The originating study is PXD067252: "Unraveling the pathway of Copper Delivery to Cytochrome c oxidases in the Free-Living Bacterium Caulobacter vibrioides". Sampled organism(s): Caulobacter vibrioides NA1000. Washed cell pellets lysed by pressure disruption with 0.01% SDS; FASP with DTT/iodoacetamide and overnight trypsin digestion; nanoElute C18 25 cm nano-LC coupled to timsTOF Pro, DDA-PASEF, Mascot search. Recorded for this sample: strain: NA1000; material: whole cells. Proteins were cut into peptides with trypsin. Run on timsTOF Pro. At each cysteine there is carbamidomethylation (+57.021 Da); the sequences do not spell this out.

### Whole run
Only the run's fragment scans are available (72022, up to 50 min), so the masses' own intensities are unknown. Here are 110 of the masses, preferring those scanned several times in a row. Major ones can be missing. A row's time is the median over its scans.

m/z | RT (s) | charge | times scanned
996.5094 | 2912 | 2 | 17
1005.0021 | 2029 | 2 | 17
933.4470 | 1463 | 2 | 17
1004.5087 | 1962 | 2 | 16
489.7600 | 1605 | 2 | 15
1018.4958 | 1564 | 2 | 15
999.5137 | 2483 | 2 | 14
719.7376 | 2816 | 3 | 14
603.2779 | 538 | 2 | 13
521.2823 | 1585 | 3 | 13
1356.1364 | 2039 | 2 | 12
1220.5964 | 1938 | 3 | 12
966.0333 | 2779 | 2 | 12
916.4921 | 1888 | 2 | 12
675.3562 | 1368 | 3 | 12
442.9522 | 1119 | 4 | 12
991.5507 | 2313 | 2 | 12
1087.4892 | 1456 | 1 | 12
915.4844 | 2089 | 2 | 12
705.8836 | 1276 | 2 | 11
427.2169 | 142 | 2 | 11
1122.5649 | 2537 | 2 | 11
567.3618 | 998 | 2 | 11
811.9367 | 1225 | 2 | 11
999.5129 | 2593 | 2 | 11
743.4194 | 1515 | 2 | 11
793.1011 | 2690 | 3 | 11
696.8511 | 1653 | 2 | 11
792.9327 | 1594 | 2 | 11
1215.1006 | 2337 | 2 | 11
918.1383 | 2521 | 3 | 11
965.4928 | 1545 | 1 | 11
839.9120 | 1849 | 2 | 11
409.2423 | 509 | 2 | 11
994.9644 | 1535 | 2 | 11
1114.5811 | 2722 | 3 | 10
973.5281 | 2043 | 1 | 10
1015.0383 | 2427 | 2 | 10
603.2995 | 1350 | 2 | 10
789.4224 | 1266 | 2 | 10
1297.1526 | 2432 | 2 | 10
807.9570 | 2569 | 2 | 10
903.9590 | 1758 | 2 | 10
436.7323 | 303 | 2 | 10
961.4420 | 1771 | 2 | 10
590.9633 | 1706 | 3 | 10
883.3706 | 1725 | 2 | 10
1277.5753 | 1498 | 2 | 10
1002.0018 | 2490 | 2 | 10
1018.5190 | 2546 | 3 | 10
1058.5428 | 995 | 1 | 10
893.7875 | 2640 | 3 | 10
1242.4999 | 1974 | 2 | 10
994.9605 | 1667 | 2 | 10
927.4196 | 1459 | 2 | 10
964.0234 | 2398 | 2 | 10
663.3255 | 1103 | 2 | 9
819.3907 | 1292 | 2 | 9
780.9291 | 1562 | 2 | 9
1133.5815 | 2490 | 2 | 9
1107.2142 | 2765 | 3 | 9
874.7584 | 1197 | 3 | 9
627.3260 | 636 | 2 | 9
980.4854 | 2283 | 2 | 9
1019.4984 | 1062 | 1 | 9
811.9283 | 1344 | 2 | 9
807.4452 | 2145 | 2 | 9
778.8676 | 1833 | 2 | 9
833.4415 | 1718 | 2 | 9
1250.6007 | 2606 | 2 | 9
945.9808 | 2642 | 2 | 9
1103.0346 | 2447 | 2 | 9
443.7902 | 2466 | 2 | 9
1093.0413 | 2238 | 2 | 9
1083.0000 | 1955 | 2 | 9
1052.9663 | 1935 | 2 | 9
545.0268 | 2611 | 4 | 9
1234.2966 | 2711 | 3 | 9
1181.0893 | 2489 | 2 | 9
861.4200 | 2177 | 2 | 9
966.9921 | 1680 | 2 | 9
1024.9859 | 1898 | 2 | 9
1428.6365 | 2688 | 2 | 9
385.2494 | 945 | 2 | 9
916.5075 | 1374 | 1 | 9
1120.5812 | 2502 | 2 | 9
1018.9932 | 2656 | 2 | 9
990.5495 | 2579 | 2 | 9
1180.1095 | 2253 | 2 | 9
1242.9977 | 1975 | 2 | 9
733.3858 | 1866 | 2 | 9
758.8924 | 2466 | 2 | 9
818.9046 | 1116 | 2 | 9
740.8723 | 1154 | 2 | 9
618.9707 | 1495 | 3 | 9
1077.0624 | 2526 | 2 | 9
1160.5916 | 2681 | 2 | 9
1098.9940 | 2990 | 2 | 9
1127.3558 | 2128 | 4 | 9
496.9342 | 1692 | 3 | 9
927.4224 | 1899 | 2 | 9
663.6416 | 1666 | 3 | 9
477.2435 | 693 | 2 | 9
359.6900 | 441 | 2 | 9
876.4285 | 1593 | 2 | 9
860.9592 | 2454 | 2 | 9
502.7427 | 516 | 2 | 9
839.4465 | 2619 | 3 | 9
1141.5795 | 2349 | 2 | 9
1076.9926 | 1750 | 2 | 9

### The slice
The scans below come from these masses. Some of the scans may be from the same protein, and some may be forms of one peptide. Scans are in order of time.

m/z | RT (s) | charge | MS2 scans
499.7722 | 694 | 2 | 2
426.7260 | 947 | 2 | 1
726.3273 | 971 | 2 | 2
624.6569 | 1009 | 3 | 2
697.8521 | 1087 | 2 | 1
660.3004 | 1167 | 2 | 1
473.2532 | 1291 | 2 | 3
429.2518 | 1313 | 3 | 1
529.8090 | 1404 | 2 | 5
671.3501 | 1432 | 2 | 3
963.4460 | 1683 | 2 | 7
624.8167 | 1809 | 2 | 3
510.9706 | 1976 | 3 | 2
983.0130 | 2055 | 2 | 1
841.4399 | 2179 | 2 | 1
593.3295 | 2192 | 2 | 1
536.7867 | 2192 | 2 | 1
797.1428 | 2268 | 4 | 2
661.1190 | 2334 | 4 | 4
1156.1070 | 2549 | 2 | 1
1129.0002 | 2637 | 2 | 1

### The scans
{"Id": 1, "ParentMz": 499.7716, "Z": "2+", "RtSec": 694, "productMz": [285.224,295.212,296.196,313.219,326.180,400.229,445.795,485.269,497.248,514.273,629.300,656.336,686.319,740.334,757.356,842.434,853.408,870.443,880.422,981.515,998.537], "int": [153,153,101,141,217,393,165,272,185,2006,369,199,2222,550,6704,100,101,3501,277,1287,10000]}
Match: KLAGDNGPAR (confident, 99%)
Protein: Acetylornithine deacetylase (CCNA_03746, A0A0H3CFT4)
Fragment ions: 285.224 = a3 | 295.212 = b3-H2O | 296.196 = b3-NH3 | 313.219 = b3 | 326.180 = y3-NH3 | 400.229 = y4 | 485.269 = b5 | 497.248 = y5-NH3 | 514.273 = y5 | 629.300 = y6 | 656.336 = b7 | 686.319 = y7 | 740.334 = y8-NH3 | 757.356 = y8 | 853.408 = y9-NH3 | 870.443 = y9 | 998.537 = parent

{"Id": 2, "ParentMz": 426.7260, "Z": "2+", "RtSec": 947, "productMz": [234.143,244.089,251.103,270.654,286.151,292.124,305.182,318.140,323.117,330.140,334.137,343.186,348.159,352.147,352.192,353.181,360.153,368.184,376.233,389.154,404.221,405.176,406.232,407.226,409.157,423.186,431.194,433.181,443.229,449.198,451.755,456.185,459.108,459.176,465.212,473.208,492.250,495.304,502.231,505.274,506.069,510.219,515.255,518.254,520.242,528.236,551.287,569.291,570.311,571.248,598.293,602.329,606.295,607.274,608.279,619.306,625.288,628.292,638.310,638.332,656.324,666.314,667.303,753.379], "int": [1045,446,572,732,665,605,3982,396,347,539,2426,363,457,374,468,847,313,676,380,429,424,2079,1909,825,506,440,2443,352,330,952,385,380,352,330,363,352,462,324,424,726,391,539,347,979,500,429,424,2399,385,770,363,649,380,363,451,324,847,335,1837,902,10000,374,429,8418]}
Match: VPSYTASK (confident, 99%)
Protein: 2-dehydro-3-deoxy-D-gluconate 5-dehydrogenase (CCNA_01559, A0A0H3C8A2)
Fragment ions: 234.143 = y2 | 251.103 = internal SY | 305.182 = y3 | 334.137 = internal SYT-H2O | 352.147 = internal SYT | 368.184 = y7-H2O++ | 406.232 = y4 | 423.186 = internal SYTA | 520.242 = internal PSYTA | 551.287 = y5-H2O | 569.291 = y5 | 607.274 = internal PSYTAS | 619.306 = b6 | 638.310 = y6-H2O | 656.324 = y6 | 753.379 = y7

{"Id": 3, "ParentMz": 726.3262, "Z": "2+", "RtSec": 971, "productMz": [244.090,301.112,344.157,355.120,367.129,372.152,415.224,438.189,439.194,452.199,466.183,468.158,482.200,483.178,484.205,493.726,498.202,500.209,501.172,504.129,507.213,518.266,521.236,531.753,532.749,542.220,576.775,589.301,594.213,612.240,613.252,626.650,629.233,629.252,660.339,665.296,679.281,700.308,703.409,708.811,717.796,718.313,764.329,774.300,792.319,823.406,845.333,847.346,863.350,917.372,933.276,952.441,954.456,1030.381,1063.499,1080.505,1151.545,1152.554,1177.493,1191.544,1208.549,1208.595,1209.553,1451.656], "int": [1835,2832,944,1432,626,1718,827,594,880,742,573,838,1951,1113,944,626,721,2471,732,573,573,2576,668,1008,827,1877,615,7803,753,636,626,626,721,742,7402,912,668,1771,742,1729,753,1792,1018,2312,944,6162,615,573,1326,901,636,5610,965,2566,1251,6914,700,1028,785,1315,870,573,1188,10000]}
Match: DQGAQEYAANQTR (confident, 99%)
Protein: Ferritin-like superfamily protein (CCNA_03593, A0A0H3CDI1)
Fragment ions: 244.090 = b2 | 301.112 = b3 | 344.157 = a4 | 355.120 = b4-NH3 | 372.152 = b4 | 482.200 = b5-H2O | 483.178 = b5-NH3 | 500.209 = b5 | 518.266 = y4 | 531.753 = y9-H2O++ | 589.301 = y5 | 629.252 = b6 | 660.339 = y6 | 774.300 = b7-H2O | 792.319 = b7 | 823.406 = y7 | 845.333 = b8-H2O | 863.350 = b8 | 917.372 = b9-NH3 | 952.441 = y8 | 1063.499 = y9-NH3 | 1080.505 = y9 | 1151.545 = y10 | 1191.544 = y11-NH3 | 1208.549 = y11 | 1209.553 = y11 isotope

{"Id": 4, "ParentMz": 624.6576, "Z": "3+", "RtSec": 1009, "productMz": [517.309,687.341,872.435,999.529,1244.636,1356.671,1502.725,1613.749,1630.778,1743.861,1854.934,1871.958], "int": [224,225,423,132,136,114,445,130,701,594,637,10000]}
Match: KIQEETNRPGSDGTALR (fairly confident, 90%)
Protein: DUF465 domain-containing protein (CCNA_03400, A0A0H3CD62)
Fragment ions: 517.309 = y5 | 687.341 = y13++ | 872.435 = y16++ | 999.529 = b8 | 1244.636 = y12 | 1502.725 = y14 | 1613.749 = y15-NH3 | 1630.778 = y15 | 1743.861 = y16 | 1871.958 = parent

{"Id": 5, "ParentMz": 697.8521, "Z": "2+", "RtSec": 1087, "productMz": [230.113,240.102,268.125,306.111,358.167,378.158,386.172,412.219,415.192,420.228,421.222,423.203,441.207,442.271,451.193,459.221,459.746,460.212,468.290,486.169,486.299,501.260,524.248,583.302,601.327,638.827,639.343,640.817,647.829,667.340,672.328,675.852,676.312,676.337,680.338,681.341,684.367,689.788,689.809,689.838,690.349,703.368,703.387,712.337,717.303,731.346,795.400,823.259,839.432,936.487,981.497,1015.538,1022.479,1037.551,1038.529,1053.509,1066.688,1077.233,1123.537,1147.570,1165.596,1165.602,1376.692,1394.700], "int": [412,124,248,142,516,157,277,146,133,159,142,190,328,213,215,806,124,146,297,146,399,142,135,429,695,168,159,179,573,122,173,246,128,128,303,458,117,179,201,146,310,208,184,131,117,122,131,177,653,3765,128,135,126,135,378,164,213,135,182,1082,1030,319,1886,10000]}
Match: TQQTPHTDLTPR (confident, 99%)
Protein: Uncharacterized protein (CCNA_03941, A0A0H3IZC6)
Fragment ions: 230.113 = b2 | 358.167 = b3 | 420.228 = y7++ | 441.207 = b4-H2O | 451.193 = internal PHTD | 459.221 = b4 | 459.746 = y8-H2O++ | 468.290 = y4-H2O | 486.299 = y4 | 583.302 = y10++ | 601.327 = y5 | 638.827 = y11-NH3++ | 676.312 = b6-NH3 | 684.367 = y6-H2O | 839.432 = y7 | 936.487 = y8 | 1022.479 = b9 | 1037.551 = y9 | 1123.537 = b10 | 1147.570 = y10-H2O | 1165.596 = y10 | 1394.700 = parent

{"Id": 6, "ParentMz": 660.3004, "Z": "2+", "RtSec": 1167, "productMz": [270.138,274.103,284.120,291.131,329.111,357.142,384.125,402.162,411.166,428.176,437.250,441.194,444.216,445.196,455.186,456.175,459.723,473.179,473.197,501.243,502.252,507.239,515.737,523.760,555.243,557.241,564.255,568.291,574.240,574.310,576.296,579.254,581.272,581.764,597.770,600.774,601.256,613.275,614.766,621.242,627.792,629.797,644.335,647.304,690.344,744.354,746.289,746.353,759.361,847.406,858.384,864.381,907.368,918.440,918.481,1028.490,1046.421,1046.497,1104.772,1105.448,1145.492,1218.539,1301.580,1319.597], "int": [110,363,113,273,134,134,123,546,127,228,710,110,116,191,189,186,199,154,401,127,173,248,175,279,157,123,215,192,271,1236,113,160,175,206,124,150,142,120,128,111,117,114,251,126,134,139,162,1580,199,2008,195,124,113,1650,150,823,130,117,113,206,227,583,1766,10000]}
Match: TGDQATGDHYVR (confident, 99%)
Protein: Anti-anti sigma factor/receiver protein PhyR (phyR, A0A0H3CBZ6)
Fragment ions: 274.103 = b3 | 402.162 = b4 | 437.250 = y3 | 455.186 = b5-H2O | 456.175 = b5-NH3 | 459.723 = y8++ | 473.179 = internal GDHY | 473.197 = b5 | 523.760 = y9++ | 574.240 = b6 | 574.310 = y4 | 581.272 = y10++ | 600.774 = y11-H2O++ | 601.256 = y11-NH3++ | 746.289 = b8 | 746.353 = y6 | 847.406 = y7 | 918.440 = y8 | 1028.490 = y9-H2O | 1046.421 = b10 | 1046.497 = y9 | 1145.492 = b11 | 1218.539 = y11 | 1319.597 = parent

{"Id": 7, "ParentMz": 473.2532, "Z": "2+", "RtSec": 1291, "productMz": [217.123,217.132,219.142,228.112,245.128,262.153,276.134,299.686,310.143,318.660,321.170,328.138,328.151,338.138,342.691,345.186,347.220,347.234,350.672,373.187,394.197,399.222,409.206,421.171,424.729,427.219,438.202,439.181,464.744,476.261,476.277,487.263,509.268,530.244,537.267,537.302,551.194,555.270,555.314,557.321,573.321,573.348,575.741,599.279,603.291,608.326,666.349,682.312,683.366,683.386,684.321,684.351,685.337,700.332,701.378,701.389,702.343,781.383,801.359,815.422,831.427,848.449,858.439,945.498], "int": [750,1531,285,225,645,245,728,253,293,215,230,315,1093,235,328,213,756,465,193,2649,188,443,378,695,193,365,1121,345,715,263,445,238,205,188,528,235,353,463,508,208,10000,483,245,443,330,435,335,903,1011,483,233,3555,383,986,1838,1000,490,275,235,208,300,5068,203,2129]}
Match: PFQPETVK (confident, 99%)
Protein: Anti-anti sigma factor/receiver protein PhyR (phyR, A0A0H3CBZ6)
Fragment ions: 217.132 = a2 | 245.128 = b2 | 276.134 = internal FQ | 328.151 = internal PET | 345.186 = a3 | 347.234 = y3 | 373.187 = b3 | 424.729 = y7++ | 427.219 = internal PETV | 464.744 = parent-NH3++ | 476.277 = y4 | 555.314 = y5-H2O | 573.321 = y5 | 599.279 = b5 | 682.312 = b6-H2O | 683.366 = y6-H2O | 684.351 = y6-NH3 | 700.332 = b6 | 701.378 = y6 | 781.383 = b7-H2O | 831.427 = y7-NH3 | 848.449 = y7 | 945.498 = parent

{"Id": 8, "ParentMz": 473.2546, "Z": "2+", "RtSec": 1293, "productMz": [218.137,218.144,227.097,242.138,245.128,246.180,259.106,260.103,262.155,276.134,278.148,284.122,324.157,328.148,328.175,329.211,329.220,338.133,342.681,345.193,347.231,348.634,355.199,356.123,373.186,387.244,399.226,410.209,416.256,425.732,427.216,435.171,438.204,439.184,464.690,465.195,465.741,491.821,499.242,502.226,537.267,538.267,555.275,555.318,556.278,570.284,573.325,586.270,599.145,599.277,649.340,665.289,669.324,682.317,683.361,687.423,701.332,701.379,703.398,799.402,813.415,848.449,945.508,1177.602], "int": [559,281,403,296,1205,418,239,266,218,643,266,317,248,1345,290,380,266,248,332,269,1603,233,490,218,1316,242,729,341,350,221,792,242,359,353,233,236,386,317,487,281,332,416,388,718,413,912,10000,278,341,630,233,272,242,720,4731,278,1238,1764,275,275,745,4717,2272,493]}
Same precursor as scan 7 and at about the same time. The peaks in common include that scan's b2, b3, b5, y3, y5, y6 and y7.
Match: PFQPETVK (confident, 99%)
Protein: Anti-anti sigma factor/receiver protein PhyR (phyR, A0A0H3CBZ6)
Fragment ions: 245.128 = b2 | 246.180 = y2 | 276.134 = internal FQ | 328.148 = internal PET | 329.220 = y3-H2O | 342.681 = y6-NH3++ | 345.193 = a3 | 347.231 = y3 | 373.186 = b3 | 427.216 = internal PETV | 502.226 = internal FQPE | 555.318 = y5-H2O | 573.325 = y5 | 599.277 = b5 | 682.317 = b6-H2O | 683.361 = y6-H2O | 701.379 = y6 | 799.402 = b7 | 848.449 = y7

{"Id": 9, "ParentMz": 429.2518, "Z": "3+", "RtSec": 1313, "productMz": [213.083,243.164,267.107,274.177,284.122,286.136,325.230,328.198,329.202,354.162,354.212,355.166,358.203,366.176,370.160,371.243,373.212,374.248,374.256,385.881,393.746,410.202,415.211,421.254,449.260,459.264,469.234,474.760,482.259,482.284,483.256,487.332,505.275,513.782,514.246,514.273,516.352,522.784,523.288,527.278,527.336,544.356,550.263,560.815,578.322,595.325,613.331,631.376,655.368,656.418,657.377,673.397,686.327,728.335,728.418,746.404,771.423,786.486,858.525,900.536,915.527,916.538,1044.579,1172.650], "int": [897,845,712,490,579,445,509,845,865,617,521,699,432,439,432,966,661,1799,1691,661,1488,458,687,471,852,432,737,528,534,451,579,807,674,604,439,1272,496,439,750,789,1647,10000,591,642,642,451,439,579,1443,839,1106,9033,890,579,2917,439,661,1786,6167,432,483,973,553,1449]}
Match: LKEEIEGLKAR (confident, 99%)
Protein: DUF465 domain-containing protein (CCNA_03400, A0A0H3CD62)
Fragment ions: 328.198 = y6-H2O++ | 374.248 = y3 | 393.746 = y7++ | 449.260 = y8-H2O++ | 482.259 = b4-H2O | 487.332 = y4 | 513.782 = y9-H2O++ | 514.273 = y9-NH3++ | 522.784 = y9++ | 527.336 = y5-NH3 | 544.356 = y5 | 578.322 = y10-NH3++ | 673.397 = y6 | 786.486 = y7 | 915.527 = y8 | 1044.579 = y9 | 1172.650 = y10

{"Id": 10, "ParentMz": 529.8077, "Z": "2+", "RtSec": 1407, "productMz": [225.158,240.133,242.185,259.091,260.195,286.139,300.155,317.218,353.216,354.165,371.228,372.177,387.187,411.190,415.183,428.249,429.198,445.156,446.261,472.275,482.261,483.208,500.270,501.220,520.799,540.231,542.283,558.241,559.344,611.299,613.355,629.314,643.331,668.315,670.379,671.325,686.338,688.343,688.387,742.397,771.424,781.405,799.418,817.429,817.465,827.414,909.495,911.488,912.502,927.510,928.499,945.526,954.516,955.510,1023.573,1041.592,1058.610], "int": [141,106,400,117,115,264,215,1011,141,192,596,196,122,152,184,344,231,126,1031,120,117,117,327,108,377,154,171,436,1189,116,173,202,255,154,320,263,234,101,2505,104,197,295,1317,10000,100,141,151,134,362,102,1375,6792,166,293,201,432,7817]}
Against scan 9, this peptide measures about 227.13 Da lighter. Moved by the same mass: scan 9's y4 to 260.195 (y2 here), y5 to 317.218 (y3 here), y6 to 446.261 (y4 here), y7 to 559.344 (y5 here), y8 to 688.387 (y6 here).
Match: LKEEIEGLK (confident, 99%)
Protein: DUF465 domain-containing protein (CCNA_03400, A0A0H3CD62)
Fragment ions: 225.158 = b2-NH3 | 242.185 = b2 | 259.091 = internal EE | 260.195 = y2 | 300.155 = internal IEG | 317.218 = y3 | 353.216 = b3-H2O | 354.165 = internal EEI-H2O | 371.228 = b3 | 372.177 = internal EEI | 387.187 = internal KEE | 428.249 = y4-H2O | 429.198 = internal EIEG | 446.261 = y4 | 472.275 = a4 | 482.261 = b4-H2O | 500.270 = b4 | 501.220 = internal EEIE | 520.799 = parent-H2O++ | 559.344 = y5 | 613.355 = b5 | 670.379 = y6-H2O | 688.387 = y6 | 742.397 = b6 | 771.424 = a7 | 781.405 = b7-H2O | 799.418 = b7 | 817.429 = y7 | 912.502 = b8 | 927.510 = y8-H2O | 928.499 = y8-NH3 | 945.526 = y8 | 1058.610 = parent

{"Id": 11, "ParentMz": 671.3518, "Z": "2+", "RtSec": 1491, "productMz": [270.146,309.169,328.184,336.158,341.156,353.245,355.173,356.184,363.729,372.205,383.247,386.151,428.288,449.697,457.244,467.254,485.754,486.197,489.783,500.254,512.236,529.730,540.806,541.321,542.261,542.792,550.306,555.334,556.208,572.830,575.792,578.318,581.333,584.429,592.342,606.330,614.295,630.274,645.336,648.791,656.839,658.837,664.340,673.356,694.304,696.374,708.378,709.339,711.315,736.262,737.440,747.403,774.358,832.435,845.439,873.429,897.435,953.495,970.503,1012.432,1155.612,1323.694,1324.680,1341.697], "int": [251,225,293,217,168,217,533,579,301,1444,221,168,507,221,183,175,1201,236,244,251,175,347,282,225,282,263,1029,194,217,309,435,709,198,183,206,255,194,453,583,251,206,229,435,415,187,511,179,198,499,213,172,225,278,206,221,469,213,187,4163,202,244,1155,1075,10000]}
Match: WGKPVECGPALK (fairly confident, 90%)
Protein: Ferritin-like superfamily protein (CCNA_03593, A0A0H3CDI1)
Fragment ions: 355.173 = b3-NH3 | 372.205 = b3 | 386.151 = internal CGPA | 428.288 = y4 | 485.754 = y9++ | 540.806 = y10-H2O++ | 550.306 = b5-H2O | 578.318 = y11++ | 645.336 = y6 | 970.503 = y9 | 1155.612 = y11 | 1341.697 = parent

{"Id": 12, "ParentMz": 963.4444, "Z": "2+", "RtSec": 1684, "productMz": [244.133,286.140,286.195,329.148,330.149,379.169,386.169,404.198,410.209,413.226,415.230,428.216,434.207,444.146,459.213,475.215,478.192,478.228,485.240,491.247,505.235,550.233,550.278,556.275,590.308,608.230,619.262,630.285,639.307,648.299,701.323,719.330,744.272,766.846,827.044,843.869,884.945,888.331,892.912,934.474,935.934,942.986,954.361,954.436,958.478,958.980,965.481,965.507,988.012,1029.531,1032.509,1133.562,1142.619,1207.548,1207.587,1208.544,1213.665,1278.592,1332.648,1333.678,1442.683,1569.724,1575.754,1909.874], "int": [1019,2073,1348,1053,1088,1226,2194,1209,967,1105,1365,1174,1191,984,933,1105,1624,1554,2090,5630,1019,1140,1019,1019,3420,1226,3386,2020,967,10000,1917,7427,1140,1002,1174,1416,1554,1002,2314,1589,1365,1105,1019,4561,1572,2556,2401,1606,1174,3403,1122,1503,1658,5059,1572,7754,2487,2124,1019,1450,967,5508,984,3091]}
Match: unassigned

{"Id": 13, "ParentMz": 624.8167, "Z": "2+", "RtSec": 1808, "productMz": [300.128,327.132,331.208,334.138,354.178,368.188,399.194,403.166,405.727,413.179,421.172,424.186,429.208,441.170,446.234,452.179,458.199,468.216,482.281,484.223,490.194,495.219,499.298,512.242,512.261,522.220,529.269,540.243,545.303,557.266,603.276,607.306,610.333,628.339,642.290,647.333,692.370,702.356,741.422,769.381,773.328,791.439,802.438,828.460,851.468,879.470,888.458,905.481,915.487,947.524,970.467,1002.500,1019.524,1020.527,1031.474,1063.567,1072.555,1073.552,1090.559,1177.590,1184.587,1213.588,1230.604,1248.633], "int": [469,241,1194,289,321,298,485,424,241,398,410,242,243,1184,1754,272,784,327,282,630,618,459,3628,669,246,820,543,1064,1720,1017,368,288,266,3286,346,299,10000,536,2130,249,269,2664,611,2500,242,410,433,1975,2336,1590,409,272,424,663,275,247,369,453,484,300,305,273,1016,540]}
Match: ADFSSIEPVQR (confident, 99%)
Protein: 2-dehydro-3-deoxy-D-gluconate 5-dehydrogenase (CCNA_01559, A0A0H3C8A2)
Fragment ions: 334.138 = b3 | 403.166 = b4-H2O | 405.727 = y7-H2O++ | 421.172 = b4 | 490.194 = b5-H2O | 499.298 = y4 | 603.276 = b6-H2O | 610.333 = y5-H2O | 628.339 = y5 | 741.422 = y6 | 828.460 = y7 | 915.487 = y8 | 1177.590 = y10

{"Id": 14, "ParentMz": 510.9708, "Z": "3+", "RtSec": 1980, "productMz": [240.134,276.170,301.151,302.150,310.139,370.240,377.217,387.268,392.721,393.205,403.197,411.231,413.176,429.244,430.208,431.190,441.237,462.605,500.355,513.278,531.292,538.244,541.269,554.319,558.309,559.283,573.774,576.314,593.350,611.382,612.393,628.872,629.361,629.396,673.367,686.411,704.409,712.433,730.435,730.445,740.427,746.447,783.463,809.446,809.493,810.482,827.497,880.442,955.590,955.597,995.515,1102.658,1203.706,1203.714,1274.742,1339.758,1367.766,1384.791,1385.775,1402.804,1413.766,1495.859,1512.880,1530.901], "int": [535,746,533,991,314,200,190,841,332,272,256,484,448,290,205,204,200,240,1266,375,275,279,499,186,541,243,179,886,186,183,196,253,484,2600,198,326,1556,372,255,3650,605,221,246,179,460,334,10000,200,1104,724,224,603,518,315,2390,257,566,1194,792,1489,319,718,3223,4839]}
Match: KQATFKPTELLVR (confident, 99%)
Protein: Uncharacterized protein (CCNA_03941, A0A0H3IZC6)
Fragment ions: 240.134 = b2-NH3 | 276.170 = internal FK | 301.151 = internal QAT | 370.240 = y3-NH3 | 377.217 = internal TFK | 387.268 = y3 | 392.721 = b7-NH3++ | 411.231 = b4-H2O | 429.244 = b4 | 441.237 = internal PTEL | 500.355 = y4 | 554.319 = internal PTELL | 558.309 = b5-H2O | 559.283 = b5-NH3 | 576.314 = b5 | 593.350 = y10-H2O++ | 611.382 = y5-H2O | 628.872 = y11-H2O++ | 629.361 = b11++ | 629.396 = y5 | 704.409 = b6 | 712.433 = y6-H2O | 730.445 = y6 | 809.493 = y7-H2O | 827.497 = y7 | 955.597 = y8 | 1102.658 = y9 | 1203.706 = y10 | 1274.742 = y11 | 1339.758 = b12-NH3 | 1384.791 = y12-H2O | 1385.775 = y12-NH3 | 1402.804 = y12 | 1530.901 = parent

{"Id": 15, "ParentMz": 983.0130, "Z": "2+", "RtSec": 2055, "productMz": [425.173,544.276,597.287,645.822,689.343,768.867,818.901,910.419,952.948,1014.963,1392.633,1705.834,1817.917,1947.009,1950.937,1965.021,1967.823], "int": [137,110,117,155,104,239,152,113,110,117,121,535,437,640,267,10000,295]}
Match: EAHSSLTHLGVSANMVAIK (tentative, 60%)
Protein: Acetylornithine deacetylase (CCNA_03746, A0A0H3CFT4), if the peptide is right
Fragment ions: 425.173 = b4 | 645.822 = b13++ | 1705.834 = b17 | 1965.021 = parent

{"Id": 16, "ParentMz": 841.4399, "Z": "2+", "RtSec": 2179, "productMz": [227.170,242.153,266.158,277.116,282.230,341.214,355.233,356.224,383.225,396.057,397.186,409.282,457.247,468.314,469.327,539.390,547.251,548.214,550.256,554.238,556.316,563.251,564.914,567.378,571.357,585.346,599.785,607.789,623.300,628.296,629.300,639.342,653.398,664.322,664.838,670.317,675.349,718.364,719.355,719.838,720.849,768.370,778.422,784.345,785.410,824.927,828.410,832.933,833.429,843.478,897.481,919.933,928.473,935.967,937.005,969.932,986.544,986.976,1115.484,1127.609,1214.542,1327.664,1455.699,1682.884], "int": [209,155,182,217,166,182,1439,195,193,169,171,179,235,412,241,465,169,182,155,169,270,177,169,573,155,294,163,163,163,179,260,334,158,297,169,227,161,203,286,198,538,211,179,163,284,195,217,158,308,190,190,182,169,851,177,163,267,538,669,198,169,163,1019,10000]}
Match: LLQLVMTDEAFHHK (fairly confident, 90%)
Protein: Ferritin-like superfamily protein (CCNA_03593, A0A0H3CDI1)
Fragment ions: 227.170 = b2 | 266.158 = y2-H2O | 341.214 = internal QLV | 355.233 = b3 | 468.314 = b4 | 539.390 = a5 | 567.378 = b5 | 607.789 = y10++ | 639.342 = y5 | 664.322 = y11++ | 719.355 = y12-H2O++ | 719.838 = y12-NH3++ | 768.370 = y6 | 832.933 = parent-NH3++ | 833.429 = parent-NH3++ isotope | 897.481 = b8-NH3 | 1115.484 = y9 | 1214.542 = y10 | 1327.664 = y11 | 1455.699 = y12

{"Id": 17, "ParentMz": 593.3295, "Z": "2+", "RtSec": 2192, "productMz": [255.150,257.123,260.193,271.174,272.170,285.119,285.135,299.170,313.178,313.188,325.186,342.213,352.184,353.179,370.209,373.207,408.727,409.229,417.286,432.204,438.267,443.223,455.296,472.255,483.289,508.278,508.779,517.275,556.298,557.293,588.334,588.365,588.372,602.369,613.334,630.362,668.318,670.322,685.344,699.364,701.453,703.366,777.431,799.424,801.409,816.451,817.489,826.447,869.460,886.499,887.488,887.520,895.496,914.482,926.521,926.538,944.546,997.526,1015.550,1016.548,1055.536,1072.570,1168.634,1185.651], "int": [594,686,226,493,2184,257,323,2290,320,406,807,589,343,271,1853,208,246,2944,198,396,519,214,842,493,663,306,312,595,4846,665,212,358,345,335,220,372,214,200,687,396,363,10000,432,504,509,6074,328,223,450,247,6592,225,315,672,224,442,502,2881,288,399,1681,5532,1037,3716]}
Match: IGQALFFHPR (confident, 99%)
Protein: Anti-anti sigma factor/receiver protein PhyR (phyR, A0A0H3CBZ6)
Fragment ions: 255.150 = y2-NH3 | 257.123 = internal GQA | 271.174 = a3 | 272.170 = y2 | 285.135 = internal FH | 299.170 = b3 | 313.188 = internal QAL | 342.213 = a4 | 352.184 = y5++ | 353.179 = b4-NH3 | 370.209 = b4 | 408.727 = y6++ | 409.229 = y3 | 432.204 = internal FFH | 455.296 = a5 | 483.289 = b5 | 508.278 = y8++ | 508.779 = y8++ isotope | 556.298 = y4 | 602.369 = a6 | 613.334 = b6-NH3 | 630.362 = b6 | 703.366 = y5 | 777.431 = b7 | 799.424 = y6-NH3 | 816.451 = y6 | 887.488 = y7 | 914.482 = b8 | 1015.550 = y8 | 1055.536 = y9-NH3 | 1072.570 = y9 | 1185.651 = parent

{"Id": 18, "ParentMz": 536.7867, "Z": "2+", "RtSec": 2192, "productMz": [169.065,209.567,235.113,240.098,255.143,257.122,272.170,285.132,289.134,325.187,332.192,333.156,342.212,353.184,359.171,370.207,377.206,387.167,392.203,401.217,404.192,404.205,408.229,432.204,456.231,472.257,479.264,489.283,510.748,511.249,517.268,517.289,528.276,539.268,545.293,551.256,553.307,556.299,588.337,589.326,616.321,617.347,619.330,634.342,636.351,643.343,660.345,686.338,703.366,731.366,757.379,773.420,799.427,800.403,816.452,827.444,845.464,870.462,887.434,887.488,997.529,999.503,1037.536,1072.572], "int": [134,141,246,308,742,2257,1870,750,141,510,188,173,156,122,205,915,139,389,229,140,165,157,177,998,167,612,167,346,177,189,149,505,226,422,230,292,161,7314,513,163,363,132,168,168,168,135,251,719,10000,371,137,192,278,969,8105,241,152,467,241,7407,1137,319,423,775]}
Relative to scan 17, the neutral mass is about 113.09 Da lighter. Shared peaks include that scan's y2, y4, y5, y6 and y7. Moved by the same mass: that scan's b4 to 257.122 (b3 here), b5 to 370.207 (b4 here), b6 to 517.268 (b5 here).
Match: GQALFFHPR (confident, 99%)
Protein: Anti-anti sigma factor/receiver protein PhyR (phyR, A0A0H3CBZ6)
Fragment ions: 240.098 = b3-NH3 | 255.143 = y2-NH3 | 257.122 = b3 | 272.170 = y2 | 285.132 = internal FH | 342.212 = a4 | 353.184 = b4-NH3 | 370.207 = b4 | 392.203 = y3-NH3 | 408.229 = internal LFF | 432.204 = internal FFH | 479.264 = internal ALFF | 489.283 = a5 | 517.268 = b5 | 528.276 = parent-NH3++ | 539.268 = y4-NH3 | 556.299 = y4 | 686.338 = y5-NH3 | 703.366 = y5 | 799.427 = y6-NH3 | 816.452 = y6 | 870.462 = y7-NH3 | 887.488 = y7 | 1072.572 = parent

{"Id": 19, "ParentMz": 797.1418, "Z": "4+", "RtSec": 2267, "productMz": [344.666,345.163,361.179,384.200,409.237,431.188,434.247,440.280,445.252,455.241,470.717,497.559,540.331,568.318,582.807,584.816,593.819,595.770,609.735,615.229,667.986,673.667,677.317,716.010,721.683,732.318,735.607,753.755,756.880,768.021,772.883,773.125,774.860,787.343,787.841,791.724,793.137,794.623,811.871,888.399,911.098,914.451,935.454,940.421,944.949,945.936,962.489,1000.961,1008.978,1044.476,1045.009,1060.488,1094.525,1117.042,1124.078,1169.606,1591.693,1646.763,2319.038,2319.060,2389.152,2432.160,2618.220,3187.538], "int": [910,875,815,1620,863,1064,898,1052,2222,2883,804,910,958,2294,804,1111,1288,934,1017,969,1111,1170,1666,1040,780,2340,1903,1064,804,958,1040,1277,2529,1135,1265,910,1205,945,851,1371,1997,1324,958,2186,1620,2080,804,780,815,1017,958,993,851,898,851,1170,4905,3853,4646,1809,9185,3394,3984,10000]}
Match: VFHAIWLSSGAQLEVGHDQGLHAGDDAAQR (confident, 99%)
Protein: Anti-anti sigma factor/receiver protein PhyR (phyR, A0A0H3CBZ6)
Fragment ions: 384.200 = b3 | 434.247 = b7++ | 445.252 = y4 | 455.241 = b4 | 470.717 = y9++ | 497.559 = y14+++ | 540.331 = a5 | 568.318 = b5 | 677.317 = y13++ | 732.318 = y7 | 735.607 = y28++++ | 888.399 = y17++ | 911.098 = y26+++ | 914.451 = b26+++ | 940.421 = y9 | 944.949 = y18++ | 1008.978 = y19++ | 1044.476 = y20++ | 1169.606 = b11 | 1646.763 = y16 | 2319.060 = y23 | 2432.160 = y24 | 2618.220 = y25

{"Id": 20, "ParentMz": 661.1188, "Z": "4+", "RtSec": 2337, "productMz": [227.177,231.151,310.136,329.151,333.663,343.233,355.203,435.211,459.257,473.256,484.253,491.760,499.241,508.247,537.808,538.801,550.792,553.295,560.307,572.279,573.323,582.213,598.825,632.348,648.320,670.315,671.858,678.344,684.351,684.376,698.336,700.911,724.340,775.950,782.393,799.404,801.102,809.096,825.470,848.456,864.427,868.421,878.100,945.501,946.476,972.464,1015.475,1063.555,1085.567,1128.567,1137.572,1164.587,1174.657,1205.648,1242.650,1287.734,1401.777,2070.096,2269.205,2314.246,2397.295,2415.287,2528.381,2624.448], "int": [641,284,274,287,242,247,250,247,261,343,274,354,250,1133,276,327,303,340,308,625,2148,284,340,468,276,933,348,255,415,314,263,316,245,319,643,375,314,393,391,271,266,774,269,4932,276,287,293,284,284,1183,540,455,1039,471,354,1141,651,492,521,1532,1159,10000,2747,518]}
Match: LLTGERPEPTFLITKPFQPETVK (fairly confident, 90%)
Protein: Anti-anti sigma factor/receiver protein PhyR (phyR, A0A0H3CBZ6)
Fragment ions: 227.177 = b2 | 343.233 = internal ITK | 473.256 = y8++ | 573.323 = y5 | 684.351 = y6-NH3 | 700.911 = y12++ | 848.456 = y7 | 945.501 = y8 | 1174.657 = y10 | 1287.734 = y11 | 2314.246 = y20 | 2397.295 = y21-H2O | 2415.287 = y21 | 2528.381 = y22

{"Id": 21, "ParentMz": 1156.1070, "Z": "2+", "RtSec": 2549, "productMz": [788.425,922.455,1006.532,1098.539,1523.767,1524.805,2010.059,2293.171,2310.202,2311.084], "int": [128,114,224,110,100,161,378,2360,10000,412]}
Match: QLSSLSATPVGASMVHDLVAATR (tentative, 60%)
Protein: Uncharacterized protein (CCNA_03941, A0A0H3IZC6), if the peptide is right
Fragment ions: 788.425 = b8

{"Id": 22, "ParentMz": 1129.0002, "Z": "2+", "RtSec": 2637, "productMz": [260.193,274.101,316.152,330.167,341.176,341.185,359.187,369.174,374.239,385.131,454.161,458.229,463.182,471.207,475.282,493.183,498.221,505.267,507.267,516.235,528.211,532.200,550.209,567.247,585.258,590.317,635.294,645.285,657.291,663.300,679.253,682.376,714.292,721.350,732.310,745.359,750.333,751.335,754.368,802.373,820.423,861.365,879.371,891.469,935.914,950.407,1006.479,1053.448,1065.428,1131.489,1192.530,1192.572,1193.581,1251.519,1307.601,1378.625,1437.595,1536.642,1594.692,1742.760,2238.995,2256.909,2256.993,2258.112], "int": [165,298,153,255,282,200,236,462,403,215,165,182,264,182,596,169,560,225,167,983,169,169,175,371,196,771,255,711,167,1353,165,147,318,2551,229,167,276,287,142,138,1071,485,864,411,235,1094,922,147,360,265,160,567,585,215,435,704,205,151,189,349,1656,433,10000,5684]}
Match: ADSIEFSEADWDAVMDTNLK (confident, 99%)
Protein: 2-dehydro-3-deoxy-D-gluconate 5-dehydrogenase (CCNA_01559, A0A0H3C8A2)
Fragment ions: 260.193 = y2 | 274.101 = b3 | 316.152 = internal DSI | 330.167 = internal SIE | 369.174 = b4-H2O | 374.239 = y3 | 475.282 = y4 | 498.221 = b5-H2O | 516.235 = b5 | 590.317 = y5 | 645.285 = b6-H2O | 663.300 = b6 | 721.350 = y6 | 732.310 = b7-H2O | 750.333 = b7 | 820.423 = y7 | 861.365 = b8-H2O | 879.371 = b8 | 891.469 = y8 | 935.914 = y16++ | 950.407 = b9 | 1006.479 = y9 | 1065.428 = b10 | 1192.572 = y10 | 1193.581 = y10 isotope | 1251.519 = b11 | 1307.601 = y11 | 1378.625 = y12 | 1437.595 = b13 | 1536.642 = b14 | 1594.692 = y14 | 2256.993 = parent

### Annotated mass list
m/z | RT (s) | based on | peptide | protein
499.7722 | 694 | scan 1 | KLAGDNGPAR | Acetylornithine deacetylase (A0A0H3CFT4)
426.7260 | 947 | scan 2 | VPSYTASK | 2-dehydro-3-deoxy-D-gluconate 5-dehydrogenase (A0A0H3C8A2)
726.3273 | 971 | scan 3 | DQGAQEYAANQTR | Ferritin-like superfamily protein (A0A0H3CDI1)
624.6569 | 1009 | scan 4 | KIQEETNRPGSDGTALR | DUF465 domain-containing protein (A0A0H3CD62)
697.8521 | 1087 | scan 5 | TQQTPHTDLTPR | Uncharacterized protein (A0A0H3IZC6)
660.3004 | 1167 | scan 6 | TGDQATGDHYVR | phyR
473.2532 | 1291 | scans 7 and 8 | PFQPETVK | phyR
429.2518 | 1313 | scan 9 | LKEEIEGLKAR | DUF465 domain-containing protein (A0A0H3CD62)
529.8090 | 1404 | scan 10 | LKEEIEGLK | DUF465 domain-containing protein (A0A0H3CD62)
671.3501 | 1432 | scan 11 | WGKPVECGPALK | Ferritin-like superfamily protein (A0A0H3CDI1)
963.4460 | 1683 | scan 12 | no label | -
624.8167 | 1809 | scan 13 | ADFSSIEPVQR | 2-dehydro-3-deoxy-D-gluconate 5-dehydrogenase (A0A0H3C8A2)
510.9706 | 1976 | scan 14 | KQATFKPTELLVR | Uncharacterized protein (A0A0H3IZC6)
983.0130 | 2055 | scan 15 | EAHSSLTHLGVSANMVAIK (uncertain) | Acetylornithine deacetylase (A0A0H3CFT4), if the peptide is right
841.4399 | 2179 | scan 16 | LLQLVMTDEAFHHK | Ferritin-like superfamily protein (A0A0H3CDI1)
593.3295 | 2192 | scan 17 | IGQALFFHPR | phyR
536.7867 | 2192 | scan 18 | GQALFFHPR | phyR
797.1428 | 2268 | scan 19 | VFHAIWLSSGAQLEVGHDQGLHAGDDAAQR | phyR
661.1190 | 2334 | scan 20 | LLTGERPEPTFLITKPFQPETVK | phyR
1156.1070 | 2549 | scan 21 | QLSSLSATPVGASMVHDLVAATR (uncertain) | Uncharacterized protein (A0A0H3IZC6), if the peptide is right
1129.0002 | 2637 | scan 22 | ADSIEFSEADWDAVMDTNLK | 2-dehydro-3-deoxy-D-gluconate 5-dehydrogenase (A0A0H3C8A2)

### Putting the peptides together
- Scans 2, 13 and 22: 3 peptides of 2-dehydro-3-deoxy-D-gluconate 5-dehydrogenase (CCNA_01559, A0A0H3C8A2). These scans cover residues 63-73, 98-117 and 157-164 of its 255 residues.
- Scans 3, 11 and 16: 3 peptides of Ferritin-like superfamily protein (CCNA_03593, A0A0H3CDI1). These scans cover residues 128-140, 157-168 and 214-227 of its 375 residues.
- Scans 4, 9 and 10: 3 peptides of DUF465 domain-containing protein (CCNA_03400, A0A0H3CD62). These scans cover residues 20-36 and 45-55 of its 57 residues.
- Scans 5 and 14: 2 peptides of Uncharacterized protein (CCNA_03941, A0A0H3IZC6). These scans cover residues 2-13 and 78-90 of its 120 residues. Scan 21 may belong here too.
- Scans 6, 7, 8, 17, 18, 19 and 20: 6 peptides of Anti-anti sigma factor/receiver protein PhyR (phyR, A0A0H3CBZ6). These scans cover residues 22-33, 59-88, 226-248 and 251-260 of its 266 residues.